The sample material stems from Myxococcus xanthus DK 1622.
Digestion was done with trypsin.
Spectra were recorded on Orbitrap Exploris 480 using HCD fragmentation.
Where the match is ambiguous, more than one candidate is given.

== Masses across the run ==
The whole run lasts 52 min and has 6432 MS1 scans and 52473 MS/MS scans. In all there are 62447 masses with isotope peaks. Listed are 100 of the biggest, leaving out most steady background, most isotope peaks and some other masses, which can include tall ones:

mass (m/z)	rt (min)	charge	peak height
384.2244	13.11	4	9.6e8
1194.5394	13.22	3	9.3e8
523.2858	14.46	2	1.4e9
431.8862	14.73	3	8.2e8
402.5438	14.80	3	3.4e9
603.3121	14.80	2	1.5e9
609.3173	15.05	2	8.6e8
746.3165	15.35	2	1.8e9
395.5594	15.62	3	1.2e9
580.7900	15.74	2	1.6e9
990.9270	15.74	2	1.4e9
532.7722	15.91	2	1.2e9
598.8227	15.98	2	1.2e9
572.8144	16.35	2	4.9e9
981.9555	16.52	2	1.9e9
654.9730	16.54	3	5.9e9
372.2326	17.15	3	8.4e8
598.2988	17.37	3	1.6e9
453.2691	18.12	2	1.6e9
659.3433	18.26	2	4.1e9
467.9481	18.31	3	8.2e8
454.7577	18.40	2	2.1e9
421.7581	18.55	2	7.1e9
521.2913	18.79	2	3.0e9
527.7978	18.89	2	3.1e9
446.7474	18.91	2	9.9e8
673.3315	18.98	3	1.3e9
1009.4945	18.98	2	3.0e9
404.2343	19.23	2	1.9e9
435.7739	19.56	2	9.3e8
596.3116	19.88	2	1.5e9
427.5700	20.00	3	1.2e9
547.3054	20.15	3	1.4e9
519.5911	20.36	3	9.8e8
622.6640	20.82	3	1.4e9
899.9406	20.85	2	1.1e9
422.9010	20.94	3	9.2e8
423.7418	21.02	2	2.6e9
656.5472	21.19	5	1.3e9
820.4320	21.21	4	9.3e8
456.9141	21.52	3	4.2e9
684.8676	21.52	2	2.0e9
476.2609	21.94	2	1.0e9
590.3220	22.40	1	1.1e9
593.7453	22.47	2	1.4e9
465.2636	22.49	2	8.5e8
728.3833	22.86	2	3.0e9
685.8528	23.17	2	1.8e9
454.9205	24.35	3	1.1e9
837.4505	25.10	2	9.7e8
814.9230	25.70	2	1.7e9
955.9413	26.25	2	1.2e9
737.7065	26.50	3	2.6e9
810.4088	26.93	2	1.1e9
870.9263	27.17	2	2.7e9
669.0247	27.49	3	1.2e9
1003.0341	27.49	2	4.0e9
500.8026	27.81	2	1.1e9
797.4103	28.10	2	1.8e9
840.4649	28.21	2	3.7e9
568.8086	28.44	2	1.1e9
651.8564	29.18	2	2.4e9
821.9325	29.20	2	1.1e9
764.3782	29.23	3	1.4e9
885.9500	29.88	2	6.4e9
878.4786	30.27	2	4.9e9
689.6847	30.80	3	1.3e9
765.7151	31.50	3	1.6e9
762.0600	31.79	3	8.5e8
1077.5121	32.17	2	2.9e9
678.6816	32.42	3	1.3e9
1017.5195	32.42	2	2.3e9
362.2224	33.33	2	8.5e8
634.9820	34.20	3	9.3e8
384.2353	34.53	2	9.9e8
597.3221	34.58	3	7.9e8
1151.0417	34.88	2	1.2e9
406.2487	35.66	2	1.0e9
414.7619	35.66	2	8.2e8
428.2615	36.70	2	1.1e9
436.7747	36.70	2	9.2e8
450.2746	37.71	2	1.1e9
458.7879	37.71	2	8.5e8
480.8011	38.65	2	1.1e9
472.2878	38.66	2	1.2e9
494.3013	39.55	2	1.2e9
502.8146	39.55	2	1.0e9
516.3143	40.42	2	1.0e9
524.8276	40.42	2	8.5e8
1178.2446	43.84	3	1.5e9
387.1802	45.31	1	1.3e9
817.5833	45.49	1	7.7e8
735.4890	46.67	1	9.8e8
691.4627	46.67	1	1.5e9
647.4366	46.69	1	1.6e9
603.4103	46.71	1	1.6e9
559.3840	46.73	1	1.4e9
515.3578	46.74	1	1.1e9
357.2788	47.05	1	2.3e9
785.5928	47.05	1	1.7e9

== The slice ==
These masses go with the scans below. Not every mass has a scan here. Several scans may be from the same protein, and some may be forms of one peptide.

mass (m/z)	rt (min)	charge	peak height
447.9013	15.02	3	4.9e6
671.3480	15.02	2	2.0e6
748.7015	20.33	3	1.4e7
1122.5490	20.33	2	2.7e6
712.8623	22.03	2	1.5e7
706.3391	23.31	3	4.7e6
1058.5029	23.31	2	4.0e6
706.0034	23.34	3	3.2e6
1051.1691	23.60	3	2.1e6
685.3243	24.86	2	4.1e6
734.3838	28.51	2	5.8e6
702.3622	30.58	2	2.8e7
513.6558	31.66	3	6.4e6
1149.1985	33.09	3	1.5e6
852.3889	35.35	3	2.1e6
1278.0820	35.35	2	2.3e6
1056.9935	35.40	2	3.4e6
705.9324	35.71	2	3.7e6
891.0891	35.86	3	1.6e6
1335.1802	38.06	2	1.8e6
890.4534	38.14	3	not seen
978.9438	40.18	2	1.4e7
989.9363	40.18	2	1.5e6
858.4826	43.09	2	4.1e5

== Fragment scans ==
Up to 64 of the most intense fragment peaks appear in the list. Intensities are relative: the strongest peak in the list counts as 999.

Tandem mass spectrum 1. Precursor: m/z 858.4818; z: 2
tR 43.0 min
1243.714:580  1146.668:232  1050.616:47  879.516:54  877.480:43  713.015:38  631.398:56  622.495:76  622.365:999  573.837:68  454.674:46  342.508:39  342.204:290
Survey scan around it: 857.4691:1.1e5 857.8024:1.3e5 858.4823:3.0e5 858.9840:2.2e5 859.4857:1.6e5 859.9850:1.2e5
Leading candidate: VIEMPPGITFPLFVR
Confidence: 0.90
Next best: nothing close
Fragment annotation: 622.365 y11^2+; 1243.714 y11; 342.204 b3; 1146.668 y10; 573.837 y10^2+; 631.398 y5; 879.516 y7

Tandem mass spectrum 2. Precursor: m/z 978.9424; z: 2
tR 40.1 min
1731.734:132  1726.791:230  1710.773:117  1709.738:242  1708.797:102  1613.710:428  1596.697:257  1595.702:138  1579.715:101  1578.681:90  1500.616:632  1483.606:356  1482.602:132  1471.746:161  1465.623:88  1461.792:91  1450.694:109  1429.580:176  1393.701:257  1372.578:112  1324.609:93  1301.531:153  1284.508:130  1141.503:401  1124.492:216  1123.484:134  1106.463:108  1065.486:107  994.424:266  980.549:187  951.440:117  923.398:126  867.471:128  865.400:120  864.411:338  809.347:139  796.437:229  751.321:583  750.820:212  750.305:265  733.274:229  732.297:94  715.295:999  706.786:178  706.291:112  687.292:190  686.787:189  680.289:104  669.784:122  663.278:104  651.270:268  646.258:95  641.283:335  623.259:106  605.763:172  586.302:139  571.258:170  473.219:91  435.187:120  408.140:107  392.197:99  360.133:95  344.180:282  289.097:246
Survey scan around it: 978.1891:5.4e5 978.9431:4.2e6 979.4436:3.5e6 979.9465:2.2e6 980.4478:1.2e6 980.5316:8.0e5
Leading candidate: TFGENNSPFFC(cam)AGALIPD
Confidence: 0.99
Next best: nothing close
Fragment annotation: 1500.616 b14; 1613.710 b15; 1141.503 b10; 1483.606 b14-17; 344.180 y3; 994.424 b9; 750.305 b7; 1596.697 b15-17; 289.097 internal C(cam)AG; 1709.738 b16-17; 1726.791 b16; 733.274 b7-17; 1429.580 b13; 1301.531 b11; 1595.702 b15-18; 1123.484 b10-18; 1482.602 b14-18; 1284.508 b11-17; 435.187 b4; 1372.578 b12; 680.289 internal PFFC(cam)AG; 663.278 b6; 1708.797 y16; 392.197 internal PFF; 360.133 internal C(cam)AGA; 646.258 b6-17; 732.297 b7-18

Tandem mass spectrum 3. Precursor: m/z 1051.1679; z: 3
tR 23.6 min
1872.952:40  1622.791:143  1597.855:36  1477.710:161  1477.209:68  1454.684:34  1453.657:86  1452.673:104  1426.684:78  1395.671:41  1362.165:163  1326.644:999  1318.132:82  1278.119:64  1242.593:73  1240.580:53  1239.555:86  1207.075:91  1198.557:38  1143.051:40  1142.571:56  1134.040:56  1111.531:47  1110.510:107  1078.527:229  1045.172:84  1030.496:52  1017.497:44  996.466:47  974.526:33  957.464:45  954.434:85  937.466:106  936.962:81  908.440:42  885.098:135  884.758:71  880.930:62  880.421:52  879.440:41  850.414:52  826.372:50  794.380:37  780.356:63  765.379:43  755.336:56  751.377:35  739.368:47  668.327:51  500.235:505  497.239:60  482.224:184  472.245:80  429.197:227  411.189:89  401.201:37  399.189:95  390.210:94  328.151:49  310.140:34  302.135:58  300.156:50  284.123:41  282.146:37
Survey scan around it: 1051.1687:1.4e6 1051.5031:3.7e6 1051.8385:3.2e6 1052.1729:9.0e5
Leading candidate: TPTEAPAAEQPADLHGLGGVEGVQASYDQSR
Confidence: 0.99
Next best: nothing close
Fragment annotation: 1326.644 y26^2+; 500.235 b5; 1078.527 y21^2+; 429.197 b4; 482.224 b5-18; 1362.165 y27^2+; 1477.710 y29^2+ isotope; 1622.791 y16; 1110.510 y10; 937.466 y18^2+ isotope; 1452.673 y14; 399.189 internal PTEA; 390.210 y3; 1207.075 y23^2+; 411.189 b4-18; 1239.555 y11; 954.434 y8; 1045.172 parent-18^3+; 1318.132 y26-17^2+; 936.962 y18^2+; 472.245 a5; 1426.684 y28^2+; 1242.593 b26^2+; 1477.209 y29^2+; 1278.119 y25^2+; 880.930 y17^2+ isotope; 497.239 internal PAAEQ; 302.135 internal TEA; 755.336 y6; 1142.571 y22^2+; 1134.040 y22-17^2+; 850.414 b17^2+; 880.421 y17^2+; 668.327 b7; 300.156 b3; 826.372 y7; 328.151 internal PTE; 739.368 b8; 996.466 b10; 1017.497 y30^3+; 765.379 b15^2+; 284.123 internal PAD; 1395.671 y13; 1872.952 y18; 1198.557 y23-17^2+; 282.146 b3-18; 310.140 internal PTE-18

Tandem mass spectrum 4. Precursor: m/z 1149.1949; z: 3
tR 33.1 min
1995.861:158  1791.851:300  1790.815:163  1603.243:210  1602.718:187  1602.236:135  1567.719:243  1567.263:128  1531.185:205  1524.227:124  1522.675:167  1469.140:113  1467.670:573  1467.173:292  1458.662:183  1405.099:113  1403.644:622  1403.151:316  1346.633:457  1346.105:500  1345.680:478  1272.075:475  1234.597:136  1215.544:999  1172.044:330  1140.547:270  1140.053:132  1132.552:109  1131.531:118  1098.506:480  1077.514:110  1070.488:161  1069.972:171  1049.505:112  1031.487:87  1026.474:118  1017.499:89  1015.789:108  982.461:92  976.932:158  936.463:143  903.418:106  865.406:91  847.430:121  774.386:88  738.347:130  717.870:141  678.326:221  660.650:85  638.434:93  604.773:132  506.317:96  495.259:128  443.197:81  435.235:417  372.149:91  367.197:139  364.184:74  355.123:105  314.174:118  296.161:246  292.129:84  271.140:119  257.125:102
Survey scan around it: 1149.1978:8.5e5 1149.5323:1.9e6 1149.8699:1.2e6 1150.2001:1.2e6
Leading candidate: EIAAQQDFISFGSVNC(cam)EDLIC(cam)VRDQDYPR
Confidence: 0.99
Next best: nothing close
Fragment annotation: 1215.544 y20^2+; 1403.644 y23^2+ isotope; 1467.670 y24^2+ isotope; 1098.506 y18^2+; 1272.075 y21^2+; 435.235 y3; 1172.044 y19^2+; 1403.151 y23^2+; 1467.173 y24^2+; 296.161 b3-18; 678.326 y5; 1531.185 y25^2+; 1458.662 y24-17^2+; 1069.972 y17^2+; 1522.675 y25-17^2+; 976.932 y15^2+; 717.870 y11^2+; 367.197 b4-18; 1602.236 y27^2+; 604.773 y9^2+; 738.347 b7-18; 495.259 b5-18; 271.140 internal AAQ; 1026.474 y16^2+; 314.174 b3; 903.418 b8; 257.125 internal QQ; 1031.487 y8-17; 292.129 internal SFG

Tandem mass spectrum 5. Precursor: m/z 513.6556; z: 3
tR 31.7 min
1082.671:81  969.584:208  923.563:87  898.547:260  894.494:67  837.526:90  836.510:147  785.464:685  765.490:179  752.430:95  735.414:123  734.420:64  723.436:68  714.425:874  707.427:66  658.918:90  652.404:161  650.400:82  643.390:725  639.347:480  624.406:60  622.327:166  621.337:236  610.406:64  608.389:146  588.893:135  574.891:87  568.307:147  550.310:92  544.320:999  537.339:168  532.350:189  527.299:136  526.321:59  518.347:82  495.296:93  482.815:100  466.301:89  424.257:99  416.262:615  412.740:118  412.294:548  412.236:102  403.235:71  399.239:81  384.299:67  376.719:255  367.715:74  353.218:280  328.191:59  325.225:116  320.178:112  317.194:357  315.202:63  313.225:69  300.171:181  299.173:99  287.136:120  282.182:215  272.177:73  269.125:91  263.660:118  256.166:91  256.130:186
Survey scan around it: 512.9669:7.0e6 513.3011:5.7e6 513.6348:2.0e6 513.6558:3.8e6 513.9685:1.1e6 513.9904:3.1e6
Leading candidate: KLAVPVKLDVLASSV
Confidence: 0.90
Next best: nothing close
Fragment annotation: 412.294 b4; 532.350 b10^2+; 588.893 b11^2+; 482.815 b9^2+; 658.918 b13-18^2+; 313.225 b3; 384.299 a4; 624.406 b12^2+
Likely interfering peptide: NTAPAIALAAVQVAAR, 3+, precursor 512.97. Ions: 287.136 b3; 317.194 y3; 416.262 y4; 544.320 y5; 568.307 b6; 639.347 b7; 643.390 y6; 714.425 y7; 752.430 b8; 785.464 y8; 898.547 y9; 969.584 y10; 1082.671 y11

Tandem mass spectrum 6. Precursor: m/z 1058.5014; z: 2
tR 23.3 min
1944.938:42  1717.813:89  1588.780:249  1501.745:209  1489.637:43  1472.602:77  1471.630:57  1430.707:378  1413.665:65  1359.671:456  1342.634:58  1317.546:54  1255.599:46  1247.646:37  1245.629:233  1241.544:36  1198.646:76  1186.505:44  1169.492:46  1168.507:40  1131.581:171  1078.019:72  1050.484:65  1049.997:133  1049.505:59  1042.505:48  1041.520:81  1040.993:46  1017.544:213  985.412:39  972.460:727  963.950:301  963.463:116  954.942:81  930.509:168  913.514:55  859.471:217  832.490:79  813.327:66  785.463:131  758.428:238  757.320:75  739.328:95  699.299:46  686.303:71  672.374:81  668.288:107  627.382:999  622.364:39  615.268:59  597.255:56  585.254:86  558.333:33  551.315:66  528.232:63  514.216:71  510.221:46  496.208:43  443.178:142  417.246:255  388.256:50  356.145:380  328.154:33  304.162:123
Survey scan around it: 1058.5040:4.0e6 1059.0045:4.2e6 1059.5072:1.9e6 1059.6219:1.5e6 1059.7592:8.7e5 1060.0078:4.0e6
Leading candidate: ATPEESAANNNSATMPILER
Confidence: 0.99
Next best: nothing close
Fragment annotation: 627.382 y5; 972.460 y18^2+; 1359.671 y12; 356.145 internal PEE; 1430.707 y13; 963.950 y18-17^2+; 417.246 y3; 1588.780 y15; 758.428 y6; 1245.629 y11; 859.471 y7; 1017.544 y9; 1501.745 y14; 1131.581 y10; 930.509 y8; 443.178 internal PEES; 1049.997 parent-17^2+; 304.162 y2; 963.463 y18-18^2+; 668.288 b7-18; 739.328 b8-18; 1717.813 y16; 585.254 internal PEESAA; 1472.602 b15-17; 514.216 internal PEESA; 686.303 b7; 1413.665 y13-17; 528.232 b5; 615.268 b6; 1049.505 parent-18^2+; 1342.634 y12-17; 1471.630 b15-18; 597.255 b6-18; 510.221 b5-18; 1186.505 b12; 1489.637 b15; 985.412 b10; 328.154 internal TPE

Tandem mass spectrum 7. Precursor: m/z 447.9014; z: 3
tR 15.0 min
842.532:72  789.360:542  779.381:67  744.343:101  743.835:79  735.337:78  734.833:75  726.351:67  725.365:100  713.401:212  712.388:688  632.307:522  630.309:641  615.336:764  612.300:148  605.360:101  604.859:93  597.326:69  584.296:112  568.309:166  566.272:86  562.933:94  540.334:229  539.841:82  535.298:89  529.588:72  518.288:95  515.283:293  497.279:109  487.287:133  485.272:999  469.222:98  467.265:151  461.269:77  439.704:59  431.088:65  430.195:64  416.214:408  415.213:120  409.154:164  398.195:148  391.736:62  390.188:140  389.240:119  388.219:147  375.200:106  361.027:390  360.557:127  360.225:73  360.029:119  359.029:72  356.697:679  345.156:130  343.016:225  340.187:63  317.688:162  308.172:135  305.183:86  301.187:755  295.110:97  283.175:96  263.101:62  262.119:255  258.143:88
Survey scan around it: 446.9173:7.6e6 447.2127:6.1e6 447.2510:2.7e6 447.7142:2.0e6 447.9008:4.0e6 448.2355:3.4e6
Leading candidate: KGTEVDPPELEK
Confidence: 0.99
Next best: nothing close
Fragment annotation: 615.336 y5; 712.388 y6; 356.697 y6^2+; 630.309 b6; 416.214 b4; 515.283 b5; 612.300 b6-18; 308.172 y5^2+; 487.287 a5; 389.240 y3; 258.143 b5^2+; 597.326 y5-18; 340.187 internal PEL
Likely interfering peptide: NFM(ox)PSPGK, 2+, precursor 447.21. Ions: 262.119 b2; 301.187 y3; 388.219 y4; 409.154 b3; 485.272 y5; 632.307 y6; 779.381 y7

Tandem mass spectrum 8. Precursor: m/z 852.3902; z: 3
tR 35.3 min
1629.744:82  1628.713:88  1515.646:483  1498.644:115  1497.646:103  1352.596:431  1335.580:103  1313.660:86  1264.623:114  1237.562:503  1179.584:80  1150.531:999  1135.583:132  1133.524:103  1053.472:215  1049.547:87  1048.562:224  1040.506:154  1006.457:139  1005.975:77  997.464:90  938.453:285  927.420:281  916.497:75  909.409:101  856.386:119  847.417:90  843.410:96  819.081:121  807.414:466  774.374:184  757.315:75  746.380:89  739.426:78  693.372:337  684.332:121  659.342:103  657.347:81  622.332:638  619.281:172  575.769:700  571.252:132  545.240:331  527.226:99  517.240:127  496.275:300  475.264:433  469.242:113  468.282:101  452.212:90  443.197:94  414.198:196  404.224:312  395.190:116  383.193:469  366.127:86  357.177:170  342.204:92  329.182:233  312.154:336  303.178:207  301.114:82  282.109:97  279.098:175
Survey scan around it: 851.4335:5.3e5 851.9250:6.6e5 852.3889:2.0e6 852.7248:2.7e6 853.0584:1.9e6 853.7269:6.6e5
Leading candidate: DAGIGMPDVAIYDSPDMNAFATGAR
Confidence: 0.99
Next best: nothing close
Fragment annotation: 1150.531 y11; 575.769 y11^2+; 622.332 y6; 1237.562 y12; 1515.646 y14; 383.193 internal PDVA; 807.414 y8; 475.264 y5; 1352.596 y13; 693.372 y7; 312.154 internal PDV; 545.240 b6; 404.224 y4; 496.275 internal PDVAI; 938.453 y9; 927.420 b10; 329.182 a4; 1053.472 y10; 303.178 y3; 414.198 b5; 279.098 internal YD; 619.281 y12^2+; 357.177 b4; 1040.506 b11; 517.240 a6; 856.386 b9; 1498.644 y14-17; 659.342 internal PDVAIY; 1497.646 y14-18; 1335.580 y13-17; 909.409 b10-18; 527.226 b6-18; 443.197 internal MPDV; 997.464 y19-17^2+; 1628.713 y15; 366.127 internal YDS; 1005.975 y19^2+; 757.315 b8

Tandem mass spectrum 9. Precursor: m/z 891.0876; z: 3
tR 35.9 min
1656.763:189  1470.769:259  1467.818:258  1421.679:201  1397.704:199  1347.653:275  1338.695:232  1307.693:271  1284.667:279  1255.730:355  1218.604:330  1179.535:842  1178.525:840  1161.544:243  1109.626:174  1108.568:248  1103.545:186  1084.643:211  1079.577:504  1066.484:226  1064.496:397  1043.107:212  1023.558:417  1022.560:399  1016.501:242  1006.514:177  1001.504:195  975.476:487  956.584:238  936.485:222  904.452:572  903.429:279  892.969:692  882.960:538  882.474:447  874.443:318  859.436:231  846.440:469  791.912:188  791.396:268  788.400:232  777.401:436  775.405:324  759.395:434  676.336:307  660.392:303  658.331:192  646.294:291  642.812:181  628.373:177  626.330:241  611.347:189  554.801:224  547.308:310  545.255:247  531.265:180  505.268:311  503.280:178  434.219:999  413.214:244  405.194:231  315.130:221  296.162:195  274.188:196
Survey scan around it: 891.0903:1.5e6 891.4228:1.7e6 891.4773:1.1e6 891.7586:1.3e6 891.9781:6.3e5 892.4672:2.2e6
Leading candidate: EIAAQQDFISFGSVNC(cam)EDLIC(cam)VR
Confidence: 0.99
Next best: nothing close
Fragment annotation: 434.219 y3; 1179.535 y20^2+; 1178.525 y9; 904.452 y7; 1064.496 y8; 775.405 y6; 547.308 y4; 660.392 y5; 903.429 b8; 1016.501 b9; 1421.679 y12; 274.188 y2; 296.162 b3-18; 1103.545 b10

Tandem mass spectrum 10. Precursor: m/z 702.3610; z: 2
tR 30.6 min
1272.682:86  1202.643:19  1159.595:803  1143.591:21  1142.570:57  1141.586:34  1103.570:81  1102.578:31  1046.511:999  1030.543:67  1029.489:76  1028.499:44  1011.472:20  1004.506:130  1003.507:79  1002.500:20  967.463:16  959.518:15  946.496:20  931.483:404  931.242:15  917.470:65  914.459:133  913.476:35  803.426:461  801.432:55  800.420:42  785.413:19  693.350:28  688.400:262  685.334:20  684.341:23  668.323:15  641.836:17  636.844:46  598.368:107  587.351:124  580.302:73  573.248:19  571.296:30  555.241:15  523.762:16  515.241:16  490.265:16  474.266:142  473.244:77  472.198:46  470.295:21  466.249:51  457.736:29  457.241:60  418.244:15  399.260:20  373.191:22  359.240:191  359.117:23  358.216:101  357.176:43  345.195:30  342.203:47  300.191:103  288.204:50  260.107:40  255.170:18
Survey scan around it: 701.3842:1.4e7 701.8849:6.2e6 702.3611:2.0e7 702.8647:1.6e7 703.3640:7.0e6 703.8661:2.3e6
Leading candidate: MLLDQDTLDALR
Confidence: 0.99
Next best: nothing close
Fragment annotation: 1046.511 y9; 1159.595 y10; 803.426 y7; 931.483 y8; 688.400 y6; 359.240 y3; 474.266 y4; 914.459 y8-17; 587.351 y5; 358.216 b3; 1272.682 y11; 473.244 b4; 1029.489 y9-17; 580.302 y10^2+; 457.241 y4-17; 1142.570 y10-17; 466.249 y8^2+; 288.204 y2; 342.203 internal LLD; 636.844 y11^2+; 1028.499 y9-18; 357.176 internal LDQ; 913.476 y8-18; 1141.586 y10-18; 571.296 y10-18^2+; 457.736 y8-17^2+; 785.413 y7-18; 523.762 y9^2+; 515.241 y9-17^2+

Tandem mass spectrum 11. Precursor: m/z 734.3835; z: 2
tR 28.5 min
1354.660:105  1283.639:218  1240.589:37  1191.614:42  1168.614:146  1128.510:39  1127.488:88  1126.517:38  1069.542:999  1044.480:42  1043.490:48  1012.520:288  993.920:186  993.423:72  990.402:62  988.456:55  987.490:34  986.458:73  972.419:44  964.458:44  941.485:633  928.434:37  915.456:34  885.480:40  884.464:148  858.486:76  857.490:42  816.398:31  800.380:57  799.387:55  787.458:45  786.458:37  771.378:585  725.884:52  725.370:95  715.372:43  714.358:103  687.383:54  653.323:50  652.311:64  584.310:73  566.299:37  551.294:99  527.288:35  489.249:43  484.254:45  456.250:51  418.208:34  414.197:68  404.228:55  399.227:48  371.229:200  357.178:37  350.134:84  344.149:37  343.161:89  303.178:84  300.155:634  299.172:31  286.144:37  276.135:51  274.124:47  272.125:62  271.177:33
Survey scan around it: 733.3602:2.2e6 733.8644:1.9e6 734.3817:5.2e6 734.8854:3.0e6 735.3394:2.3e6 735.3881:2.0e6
Leading candidate: IADVGAGLGYFTQR
Confidence: 0.99
Next best: nothing close
Fragment annotation: 1069.542 y10; 300.155 b3; 941.485 y8; 771.378 y6; 1012.520 y9; 1283.639 y12; 371.229 a4; 884.464 y7; 1168.614 y11; 714.358 y5; 551.294 y4; 343.161 internal ADVG; 303.178 y2; 584.310 b7; 272.125 internal DVG; 404.228 y3; 456.250 b5; 399.227 b4; 566.299 b7-18; 527.288 b6; 299.172 internal GAGL

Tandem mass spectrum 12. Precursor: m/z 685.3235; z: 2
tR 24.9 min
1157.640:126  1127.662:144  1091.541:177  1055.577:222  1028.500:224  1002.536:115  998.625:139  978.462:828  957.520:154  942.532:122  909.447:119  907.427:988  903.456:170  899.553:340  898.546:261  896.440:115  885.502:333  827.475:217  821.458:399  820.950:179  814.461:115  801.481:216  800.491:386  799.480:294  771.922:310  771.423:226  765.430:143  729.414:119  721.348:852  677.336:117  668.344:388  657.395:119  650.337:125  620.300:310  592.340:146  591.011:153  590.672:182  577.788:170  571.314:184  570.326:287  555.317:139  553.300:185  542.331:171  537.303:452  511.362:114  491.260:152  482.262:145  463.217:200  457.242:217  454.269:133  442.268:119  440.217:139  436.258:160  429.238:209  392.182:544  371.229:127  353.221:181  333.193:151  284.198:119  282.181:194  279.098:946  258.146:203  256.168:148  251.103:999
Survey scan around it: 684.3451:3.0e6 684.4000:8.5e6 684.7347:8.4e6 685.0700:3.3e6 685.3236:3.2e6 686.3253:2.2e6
Leading candidate: DYLAWTETSGAR
Confidence: 0.99
Next best: nothing close
Fragment annotation: 251.103 a2; 907.427 y8; 279.098 b2; 721.348 y7; 978.462 y9; 392.182 b3; 620.300 y6; 463.217 b4; 1091.541 y10; 491.260 y5
Likely interfering peptide: GIIKVGEEVEVVGLRPTQK, 3+, precursor 684.40. Ions: 284.198 b3; 511.362 b5; 799.480 y7; 898.546 y8

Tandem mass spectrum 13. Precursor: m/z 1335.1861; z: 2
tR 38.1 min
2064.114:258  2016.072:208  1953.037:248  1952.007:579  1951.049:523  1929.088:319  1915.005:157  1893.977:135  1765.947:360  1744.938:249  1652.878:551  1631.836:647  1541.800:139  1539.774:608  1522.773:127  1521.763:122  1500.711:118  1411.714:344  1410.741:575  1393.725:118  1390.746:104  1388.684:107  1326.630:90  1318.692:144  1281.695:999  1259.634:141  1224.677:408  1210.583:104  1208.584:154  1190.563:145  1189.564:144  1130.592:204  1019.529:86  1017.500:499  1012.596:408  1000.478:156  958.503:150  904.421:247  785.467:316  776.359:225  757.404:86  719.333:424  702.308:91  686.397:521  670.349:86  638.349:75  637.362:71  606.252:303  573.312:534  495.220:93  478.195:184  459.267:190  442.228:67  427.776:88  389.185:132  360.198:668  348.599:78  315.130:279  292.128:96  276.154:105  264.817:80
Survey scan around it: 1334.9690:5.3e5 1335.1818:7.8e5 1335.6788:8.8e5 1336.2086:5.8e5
Leading candidate: DAQYQLGQLLEEGPDGGLVLNVGQR
Confidence: 0.99
Next best: nothing close
Fragment annotation: 1281.695 y13; 360.198 y3; 1539.774 y15; 1410.741 y14; 1652.878 y16; 573.312 y5; 1951.049 y19; 686.397 y6; 1017.500 b9; 719.333 b6; 1224.677 y12; 1012.596 y10; 1765.947 y17; 785.467 y7; 606.252 b5; 315.130 b3; 2064.114 y20; 904.421 b8; 776.359 b7; 1130.592 b10; 459.267 y4; 478.195 b4; 1000.478 b9-17; 1259.634 b11; 1522.773 y15-17; 1521.763 y15-18; 1393.725 y14-17; 1388.684 b12; 292.128 internal QY; 702.308 b6-17

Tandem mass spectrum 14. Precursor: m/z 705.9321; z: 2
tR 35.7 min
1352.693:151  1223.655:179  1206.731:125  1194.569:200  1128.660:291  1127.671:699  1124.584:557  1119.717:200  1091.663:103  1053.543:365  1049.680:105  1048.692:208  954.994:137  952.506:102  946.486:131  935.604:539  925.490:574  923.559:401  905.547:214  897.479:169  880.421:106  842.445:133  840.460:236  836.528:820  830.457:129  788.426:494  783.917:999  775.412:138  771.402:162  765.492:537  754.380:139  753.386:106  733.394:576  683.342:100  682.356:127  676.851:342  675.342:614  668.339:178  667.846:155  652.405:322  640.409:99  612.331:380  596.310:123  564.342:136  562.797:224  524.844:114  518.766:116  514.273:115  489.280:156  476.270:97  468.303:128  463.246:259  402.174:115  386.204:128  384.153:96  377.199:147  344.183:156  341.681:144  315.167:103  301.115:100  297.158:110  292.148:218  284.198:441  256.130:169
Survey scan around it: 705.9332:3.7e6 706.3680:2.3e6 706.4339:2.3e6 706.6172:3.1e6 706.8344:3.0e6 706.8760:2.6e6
Relative to scan 5, this peptide measures about 128.10 Da lighter. Moved by the same mass, divided by the ion's charge: that scan's b4 to 284.198 (b3 here), b10^2+ to 468.303 (b9^2+ here), b11^2+ to 524.844 (b10^2+ here).
Leading candidate: LAVPVKLDVLASSV
Confidence: 0.90
Next best: nothing close
Fragment annotation: 836.528 b8; 1127.671 y11; 935.604 b9; 284.198 b3; 652.405 internal PVKLDV; 292.148 y3; 1048.692 b10; 1119.717 b11; 564.342 y11^2+; 468.303 b9^2+; 1206.731 b12; 524.844 b10^2+; 476.270 y5
Likely interfering peptide: VTNANLSAAADNLTLEVAQHLGENTVR, 4+, precursor 706.12. Ions: 315.167 b3; 386.204 b4; 489.280 y4; 675.342 y6; 771.402 b8; 788.426 y7; 842.445 b9; 925.490 y8; 1053.543 y9; 1124.584 y10; 1223.655 y11; 1352.693 y12

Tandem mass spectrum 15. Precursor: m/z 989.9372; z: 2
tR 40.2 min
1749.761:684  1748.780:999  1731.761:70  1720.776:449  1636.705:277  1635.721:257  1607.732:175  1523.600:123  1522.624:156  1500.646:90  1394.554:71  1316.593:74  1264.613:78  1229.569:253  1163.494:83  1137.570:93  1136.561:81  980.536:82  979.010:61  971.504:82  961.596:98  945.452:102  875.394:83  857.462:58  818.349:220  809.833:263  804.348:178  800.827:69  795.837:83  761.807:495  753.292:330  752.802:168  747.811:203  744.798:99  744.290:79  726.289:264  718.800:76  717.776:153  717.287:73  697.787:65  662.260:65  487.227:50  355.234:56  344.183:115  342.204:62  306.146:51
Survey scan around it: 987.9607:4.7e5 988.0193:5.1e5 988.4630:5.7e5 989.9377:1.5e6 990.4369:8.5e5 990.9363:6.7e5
Leading candidate: none found

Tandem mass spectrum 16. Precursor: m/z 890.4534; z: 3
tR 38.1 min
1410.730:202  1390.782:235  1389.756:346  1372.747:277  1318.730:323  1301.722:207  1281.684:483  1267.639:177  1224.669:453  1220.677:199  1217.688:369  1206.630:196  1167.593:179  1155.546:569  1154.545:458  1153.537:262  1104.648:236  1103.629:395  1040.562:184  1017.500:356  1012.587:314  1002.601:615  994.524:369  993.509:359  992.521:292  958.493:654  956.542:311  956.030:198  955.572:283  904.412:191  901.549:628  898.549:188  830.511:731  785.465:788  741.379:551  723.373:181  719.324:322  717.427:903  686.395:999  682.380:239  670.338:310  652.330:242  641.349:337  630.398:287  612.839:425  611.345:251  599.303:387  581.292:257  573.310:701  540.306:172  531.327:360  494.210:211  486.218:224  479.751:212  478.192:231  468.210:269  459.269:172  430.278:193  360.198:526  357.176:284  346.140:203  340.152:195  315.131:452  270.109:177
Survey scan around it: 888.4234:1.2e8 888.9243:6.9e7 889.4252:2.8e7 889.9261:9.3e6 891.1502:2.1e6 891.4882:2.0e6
The same neutral mass as scan 13, at another charge and at about the same time. The peaks in common include that scan's y4, y5, y6, y7, y10, y12, y13 and y14.
Leading candidate: DAQYQLGQLLEEGPDGGLVLNVGQR
Confidence: 0.99
Next best: nothing close
Fragment annotation: 686.395 y6; 785.465 y7; 573.310 y5; 360.198 y3; 1281.684 y13; 1224.669 y12; 315.131 b3; 612.839 y12^2+; 1017.500 b9; 641.349 y13^2+; 719.324 b6; 1012.587 y10; 955.572 y9; 478.192 b4; 1410.730 y14; 904.412 b8; 898.549 y8; 270.109 internal GPD; 459.269 y4
Likely interfering peptide: ELDQLAAPDTLLATNTTALSVTAIAR, 3+, precursor 890.49. Ions: 430.278 y4; 486.218 b4; 531.327 y5; 599.303 b5; 670.338 b6; 717.427 y7; 741.379 b7; 830.511 y8; 901.549 y9; 1167.593 b11; 1217.688 y12; 1318.730 y13

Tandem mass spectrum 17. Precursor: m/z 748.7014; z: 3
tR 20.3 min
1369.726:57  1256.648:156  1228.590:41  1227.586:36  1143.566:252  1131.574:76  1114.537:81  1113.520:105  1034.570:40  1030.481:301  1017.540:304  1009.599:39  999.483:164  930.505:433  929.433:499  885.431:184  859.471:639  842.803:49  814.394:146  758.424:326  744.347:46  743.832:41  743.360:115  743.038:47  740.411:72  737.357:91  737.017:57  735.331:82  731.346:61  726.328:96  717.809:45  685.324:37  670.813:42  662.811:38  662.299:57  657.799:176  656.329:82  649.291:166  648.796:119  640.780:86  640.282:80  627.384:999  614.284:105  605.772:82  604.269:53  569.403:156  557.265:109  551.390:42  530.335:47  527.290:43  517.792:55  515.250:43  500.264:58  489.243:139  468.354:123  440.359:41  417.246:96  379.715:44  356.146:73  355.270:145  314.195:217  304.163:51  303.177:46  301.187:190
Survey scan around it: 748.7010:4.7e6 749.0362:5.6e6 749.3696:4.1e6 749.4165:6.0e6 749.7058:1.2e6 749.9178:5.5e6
Relative to scan 6, the neutral mass is about 128.09 Da heavier. Recurring here: that scan's y2, y3, y5, y6, y7, y8, y9 and y10. Shifted by that mass: scan 6's b5 to 656.329 (b6 here), b6 to 743.360 (b7 here), b7 to 814.394 (b8 here), b10 to 1113.520 (b11 here).
Leading candidate: KATPEESAANNNSATMPILER
Confidence: 0.99
Next best: nothing close
Fragment annotation: 627.384 y5; 859.471 y7; 930.505 y8; 758.424 y6; 1017.540 y9; 314.195 y5^2+; 301.187 b3; 885.431 b9; 657.799 b13^2+; 649.291 b13-17^2+; 999.483 b10; 814.394 b8; 648.796 b13-18^2+; 743.360 b7; 557.265 b11^2+; 1113.520 b11; 614.284 b12^2+; 417.246 y3; 726.328 b7-17; 656.329 b6; 735.331 b15-17^2+; 605.772 b12-17^2+; 1131.574 y10; 356.146 internal PEE; 740.411 y6-18; 500.264 y9-18^2+; 304.163 y2; 530.335 y4; 379.715 y6^2+; 1228.590 y11-17

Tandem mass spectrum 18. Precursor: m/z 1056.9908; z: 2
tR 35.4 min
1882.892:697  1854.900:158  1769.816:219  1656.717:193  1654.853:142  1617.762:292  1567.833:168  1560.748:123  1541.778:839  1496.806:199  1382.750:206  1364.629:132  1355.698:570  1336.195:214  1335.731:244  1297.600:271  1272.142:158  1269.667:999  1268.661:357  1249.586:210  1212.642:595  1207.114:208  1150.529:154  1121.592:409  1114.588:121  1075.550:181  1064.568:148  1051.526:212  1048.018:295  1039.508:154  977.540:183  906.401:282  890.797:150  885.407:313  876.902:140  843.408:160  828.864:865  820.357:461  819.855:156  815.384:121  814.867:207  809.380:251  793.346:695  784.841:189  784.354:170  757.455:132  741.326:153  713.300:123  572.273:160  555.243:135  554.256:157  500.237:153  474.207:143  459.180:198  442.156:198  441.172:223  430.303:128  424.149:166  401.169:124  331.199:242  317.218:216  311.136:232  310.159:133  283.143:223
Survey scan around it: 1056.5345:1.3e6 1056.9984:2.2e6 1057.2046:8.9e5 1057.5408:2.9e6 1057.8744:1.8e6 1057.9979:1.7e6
Compared with scan 2, this peptide measures about 156.10 Da heavier. Shifted by that mass: scan 2's b7 to 906.401 (b8 here), b9 to 1150.529 (b10 here), b10 to 1297.600 (b11 here), b14 to 1656.717 (b15 here), b15 to 1769.816 (b16 here).
Leading candidate: RTFGENNSPFFC(cam)AGALIPD
Confidence: 0.90
Next best: nothing close
Fragment annotation: 828.864 b15^2+; 1882.892 b17; 793.346 b14^2+; 820.357 b15-17^2+; 885.407 b16^2+; 906.401 b8; 1297.600 b11; 1769.816 b16; 1656.717 b15; 784.841 b14-17^2+; 1854.900 a17; 819.855 b15-18^2+; 1150.529 b10; 876.902 b16-17^2+

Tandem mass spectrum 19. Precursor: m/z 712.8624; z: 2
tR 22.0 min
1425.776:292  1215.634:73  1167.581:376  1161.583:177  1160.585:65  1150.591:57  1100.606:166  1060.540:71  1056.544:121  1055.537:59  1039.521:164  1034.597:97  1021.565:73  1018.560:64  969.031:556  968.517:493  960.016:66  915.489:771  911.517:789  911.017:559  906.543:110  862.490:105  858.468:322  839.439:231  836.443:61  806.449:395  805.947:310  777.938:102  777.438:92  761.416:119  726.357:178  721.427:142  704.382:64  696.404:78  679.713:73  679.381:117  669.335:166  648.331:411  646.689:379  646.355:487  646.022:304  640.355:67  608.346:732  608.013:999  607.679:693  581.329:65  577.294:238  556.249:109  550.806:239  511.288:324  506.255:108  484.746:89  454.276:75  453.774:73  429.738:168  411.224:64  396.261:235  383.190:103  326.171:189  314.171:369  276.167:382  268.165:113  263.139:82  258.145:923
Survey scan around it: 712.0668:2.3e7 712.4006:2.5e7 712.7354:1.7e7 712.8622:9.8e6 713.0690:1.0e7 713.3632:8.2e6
Leading candidate: FAHEALGIEAQPAA
Confidence: 0.90
Next best: nothing close
Fragment annotation: 258.145 y3; 1167.581 b11; 839.439 b8; 726.357 b7; 669.335 b6; 1039.521 b10; 556.249 b5; 484.746 b9^2+
Likely interfering peptide: VVDPLGKPLDGKGPIAATETR, 3+, precursor 712.07. Ions: 276.167 y2; 314.171 b3; 411.224 b4; 506.255 y4; 577.294 y5; 581.329 b6; 648.331 y6; 761.416 y7; 858.468 y8; 915.489 y9; 1100.606 y11; 1215.634 y12; 1425.776 y14

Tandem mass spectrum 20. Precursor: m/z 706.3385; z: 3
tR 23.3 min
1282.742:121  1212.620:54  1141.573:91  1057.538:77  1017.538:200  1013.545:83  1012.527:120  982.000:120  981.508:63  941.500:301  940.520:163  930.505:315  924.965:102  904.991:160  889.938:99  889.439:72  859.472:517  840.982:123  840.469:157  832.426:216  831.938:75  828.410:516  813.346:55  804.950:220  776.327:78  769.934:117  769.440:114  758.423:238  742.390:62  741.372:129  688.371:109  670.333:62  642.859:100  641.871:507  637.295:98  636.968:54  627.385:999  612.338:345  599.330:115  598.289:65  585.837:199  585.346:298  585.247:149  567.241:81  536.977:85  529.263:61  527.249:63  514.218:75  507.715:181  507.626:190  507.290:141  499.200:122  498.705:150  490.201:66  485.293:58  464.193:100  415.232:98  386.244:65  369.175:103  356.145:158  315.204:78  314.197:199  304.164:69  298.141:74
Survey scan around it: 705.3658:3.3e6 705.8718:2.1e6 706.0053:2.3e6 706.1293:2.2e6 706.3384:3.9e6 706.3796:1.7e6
Leading candidate: ATPEESAANNNSATMPILER at M+1
Confidence: 0.90
Next best: nothing close
Fragment annotation: 627.385 y5; 859.472 y7; 930.505 y8; 758.423 y6; 1017.538 y9; 314.197 y5^2+; 356.145 internal PEE; 514.218 internal PEESA; 304.164 y2

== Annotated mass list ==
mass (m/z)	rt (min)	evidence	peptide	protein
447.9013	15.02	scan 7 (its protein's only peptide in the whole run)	KGTEVDPPELEK	Uncharacterized protein (Q1CXJ9) (rests on one peptide)
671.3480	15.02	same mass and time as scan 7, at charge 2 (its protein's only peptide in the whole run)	KGTEVDPPELEK	Uncharacterized protein (Q1CXJ9) (rests on one peptide)
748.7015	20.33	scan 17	KATPEESAANNNSATMPILER	agmO
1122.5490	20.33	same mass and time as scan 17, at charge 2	KATPEESAANNNSATMPILER	agmO
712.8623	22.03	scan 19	FAHEALGIEAQPAA	Elongation factor G-binding protein C-terminal treble-clef zinc-finger domain-containing protein (Q1DA31)
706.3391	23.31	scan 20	ATPEESAANNNSATMPILER at M+1	agmO
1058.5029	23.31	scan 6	ATPEESAANNNSATMPILER	agmO
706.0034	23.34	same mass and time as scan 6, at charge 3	ATPEESAANNNSATMPILER	agmO
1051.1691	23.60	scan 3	TPTEAPAAEQPADLHGLGGVEGVQASYDQSR	Methyltransferase type 12 domain-containing protein (Q1DEZ2)
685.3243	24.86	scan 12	DYLAWTETSGAR	Elongation factor G-binding protein C-terminal treble-clef zinc-finger domain-containing protein (Q1DA31)
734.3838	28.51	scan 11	IADVGAGLGYFTQR	Methyltransferase type 12 domain-containing protein (Q1DEZ2)
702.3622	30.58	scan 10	MLLDQDTLDALR	agmO
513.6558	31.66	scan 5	KLAVPVKLDVLASSV	DUF1285 domain-containing protein (Q1DCC6)
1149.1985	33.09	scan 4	EIAAQQDFISFGSVNC(cam)EDLIC(cam)VRDQDYPR	agmO
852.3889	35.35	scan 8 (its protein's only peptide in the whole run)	DAGIGMPDVAIYDSPDMNAFATGAR	htpX (rests on one peptide)
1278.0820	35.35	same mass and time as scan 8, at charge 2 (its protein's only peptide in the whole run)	DAGIGMPDVAIYDSPDMNAFATGAR	htpX (rests on one peptide)
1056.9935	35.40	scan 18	RTFGENNSPFFC(cam)AGALIPD	agmO
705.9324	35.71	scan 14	LAVPVKLDVLASSV	DUF1285 domain-containing protein (Q1DCC6)
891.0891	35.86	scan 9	EIAAQQDFISFGSVNC(cam)EDLIC(cam)VR	agmO
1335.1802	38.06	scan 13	DAQYQLGQLLEEGPDGGLVLNVGQR	DUF1285 domain-containing protein (Q1DCC6)
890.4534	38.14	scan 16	DAQYQLGQLLEEGPDGGLVLNVGQR	DUF1285 domain-containing protein (Q1DCC6)
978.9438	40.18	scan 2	TFGENNSPFFC(cam)AGALIPD	agmO
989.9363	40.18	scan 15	unlabelled	-
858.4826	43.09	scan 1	VIEMPPGITFPLFVR	Elongation factor G-binding protein C-terminal treble-clef zinc-finger domain-containing protein (Q1DA31)

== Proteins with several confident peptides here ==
- Scans 1, 12 and 19: 3 peptides of Elongation factor G-binding protein C-terminal treble-clef zinc-finger domain-containing protein (MXAN_2271, Q1DA31). These scans cover residues 44-70 and 166-179 of its 179 residues.
- Scans 2, 4, 6, 9, 10, 17, 18 and 20: 7 peptides of Adventurous gliding motility protein AgmO (agmO, Q1D9B6). These scans cover residues 47-96, 146-157 and 166-184 of its 184 residues.
- Scans 3 and 11: 2 peptides of Methyltransferase type 12 domain-containing protein (MXAN_0512, Q1DEZ2). These scans cover residues 67-97 and 114-127 of its 254 residues.
- Scans 5, 13, 14 and 16: 3 peptides of DUF1285 domain-containing protein (MXAN_1440, Q1DCC6). These scans cover residues 134-173 of its 173 residues.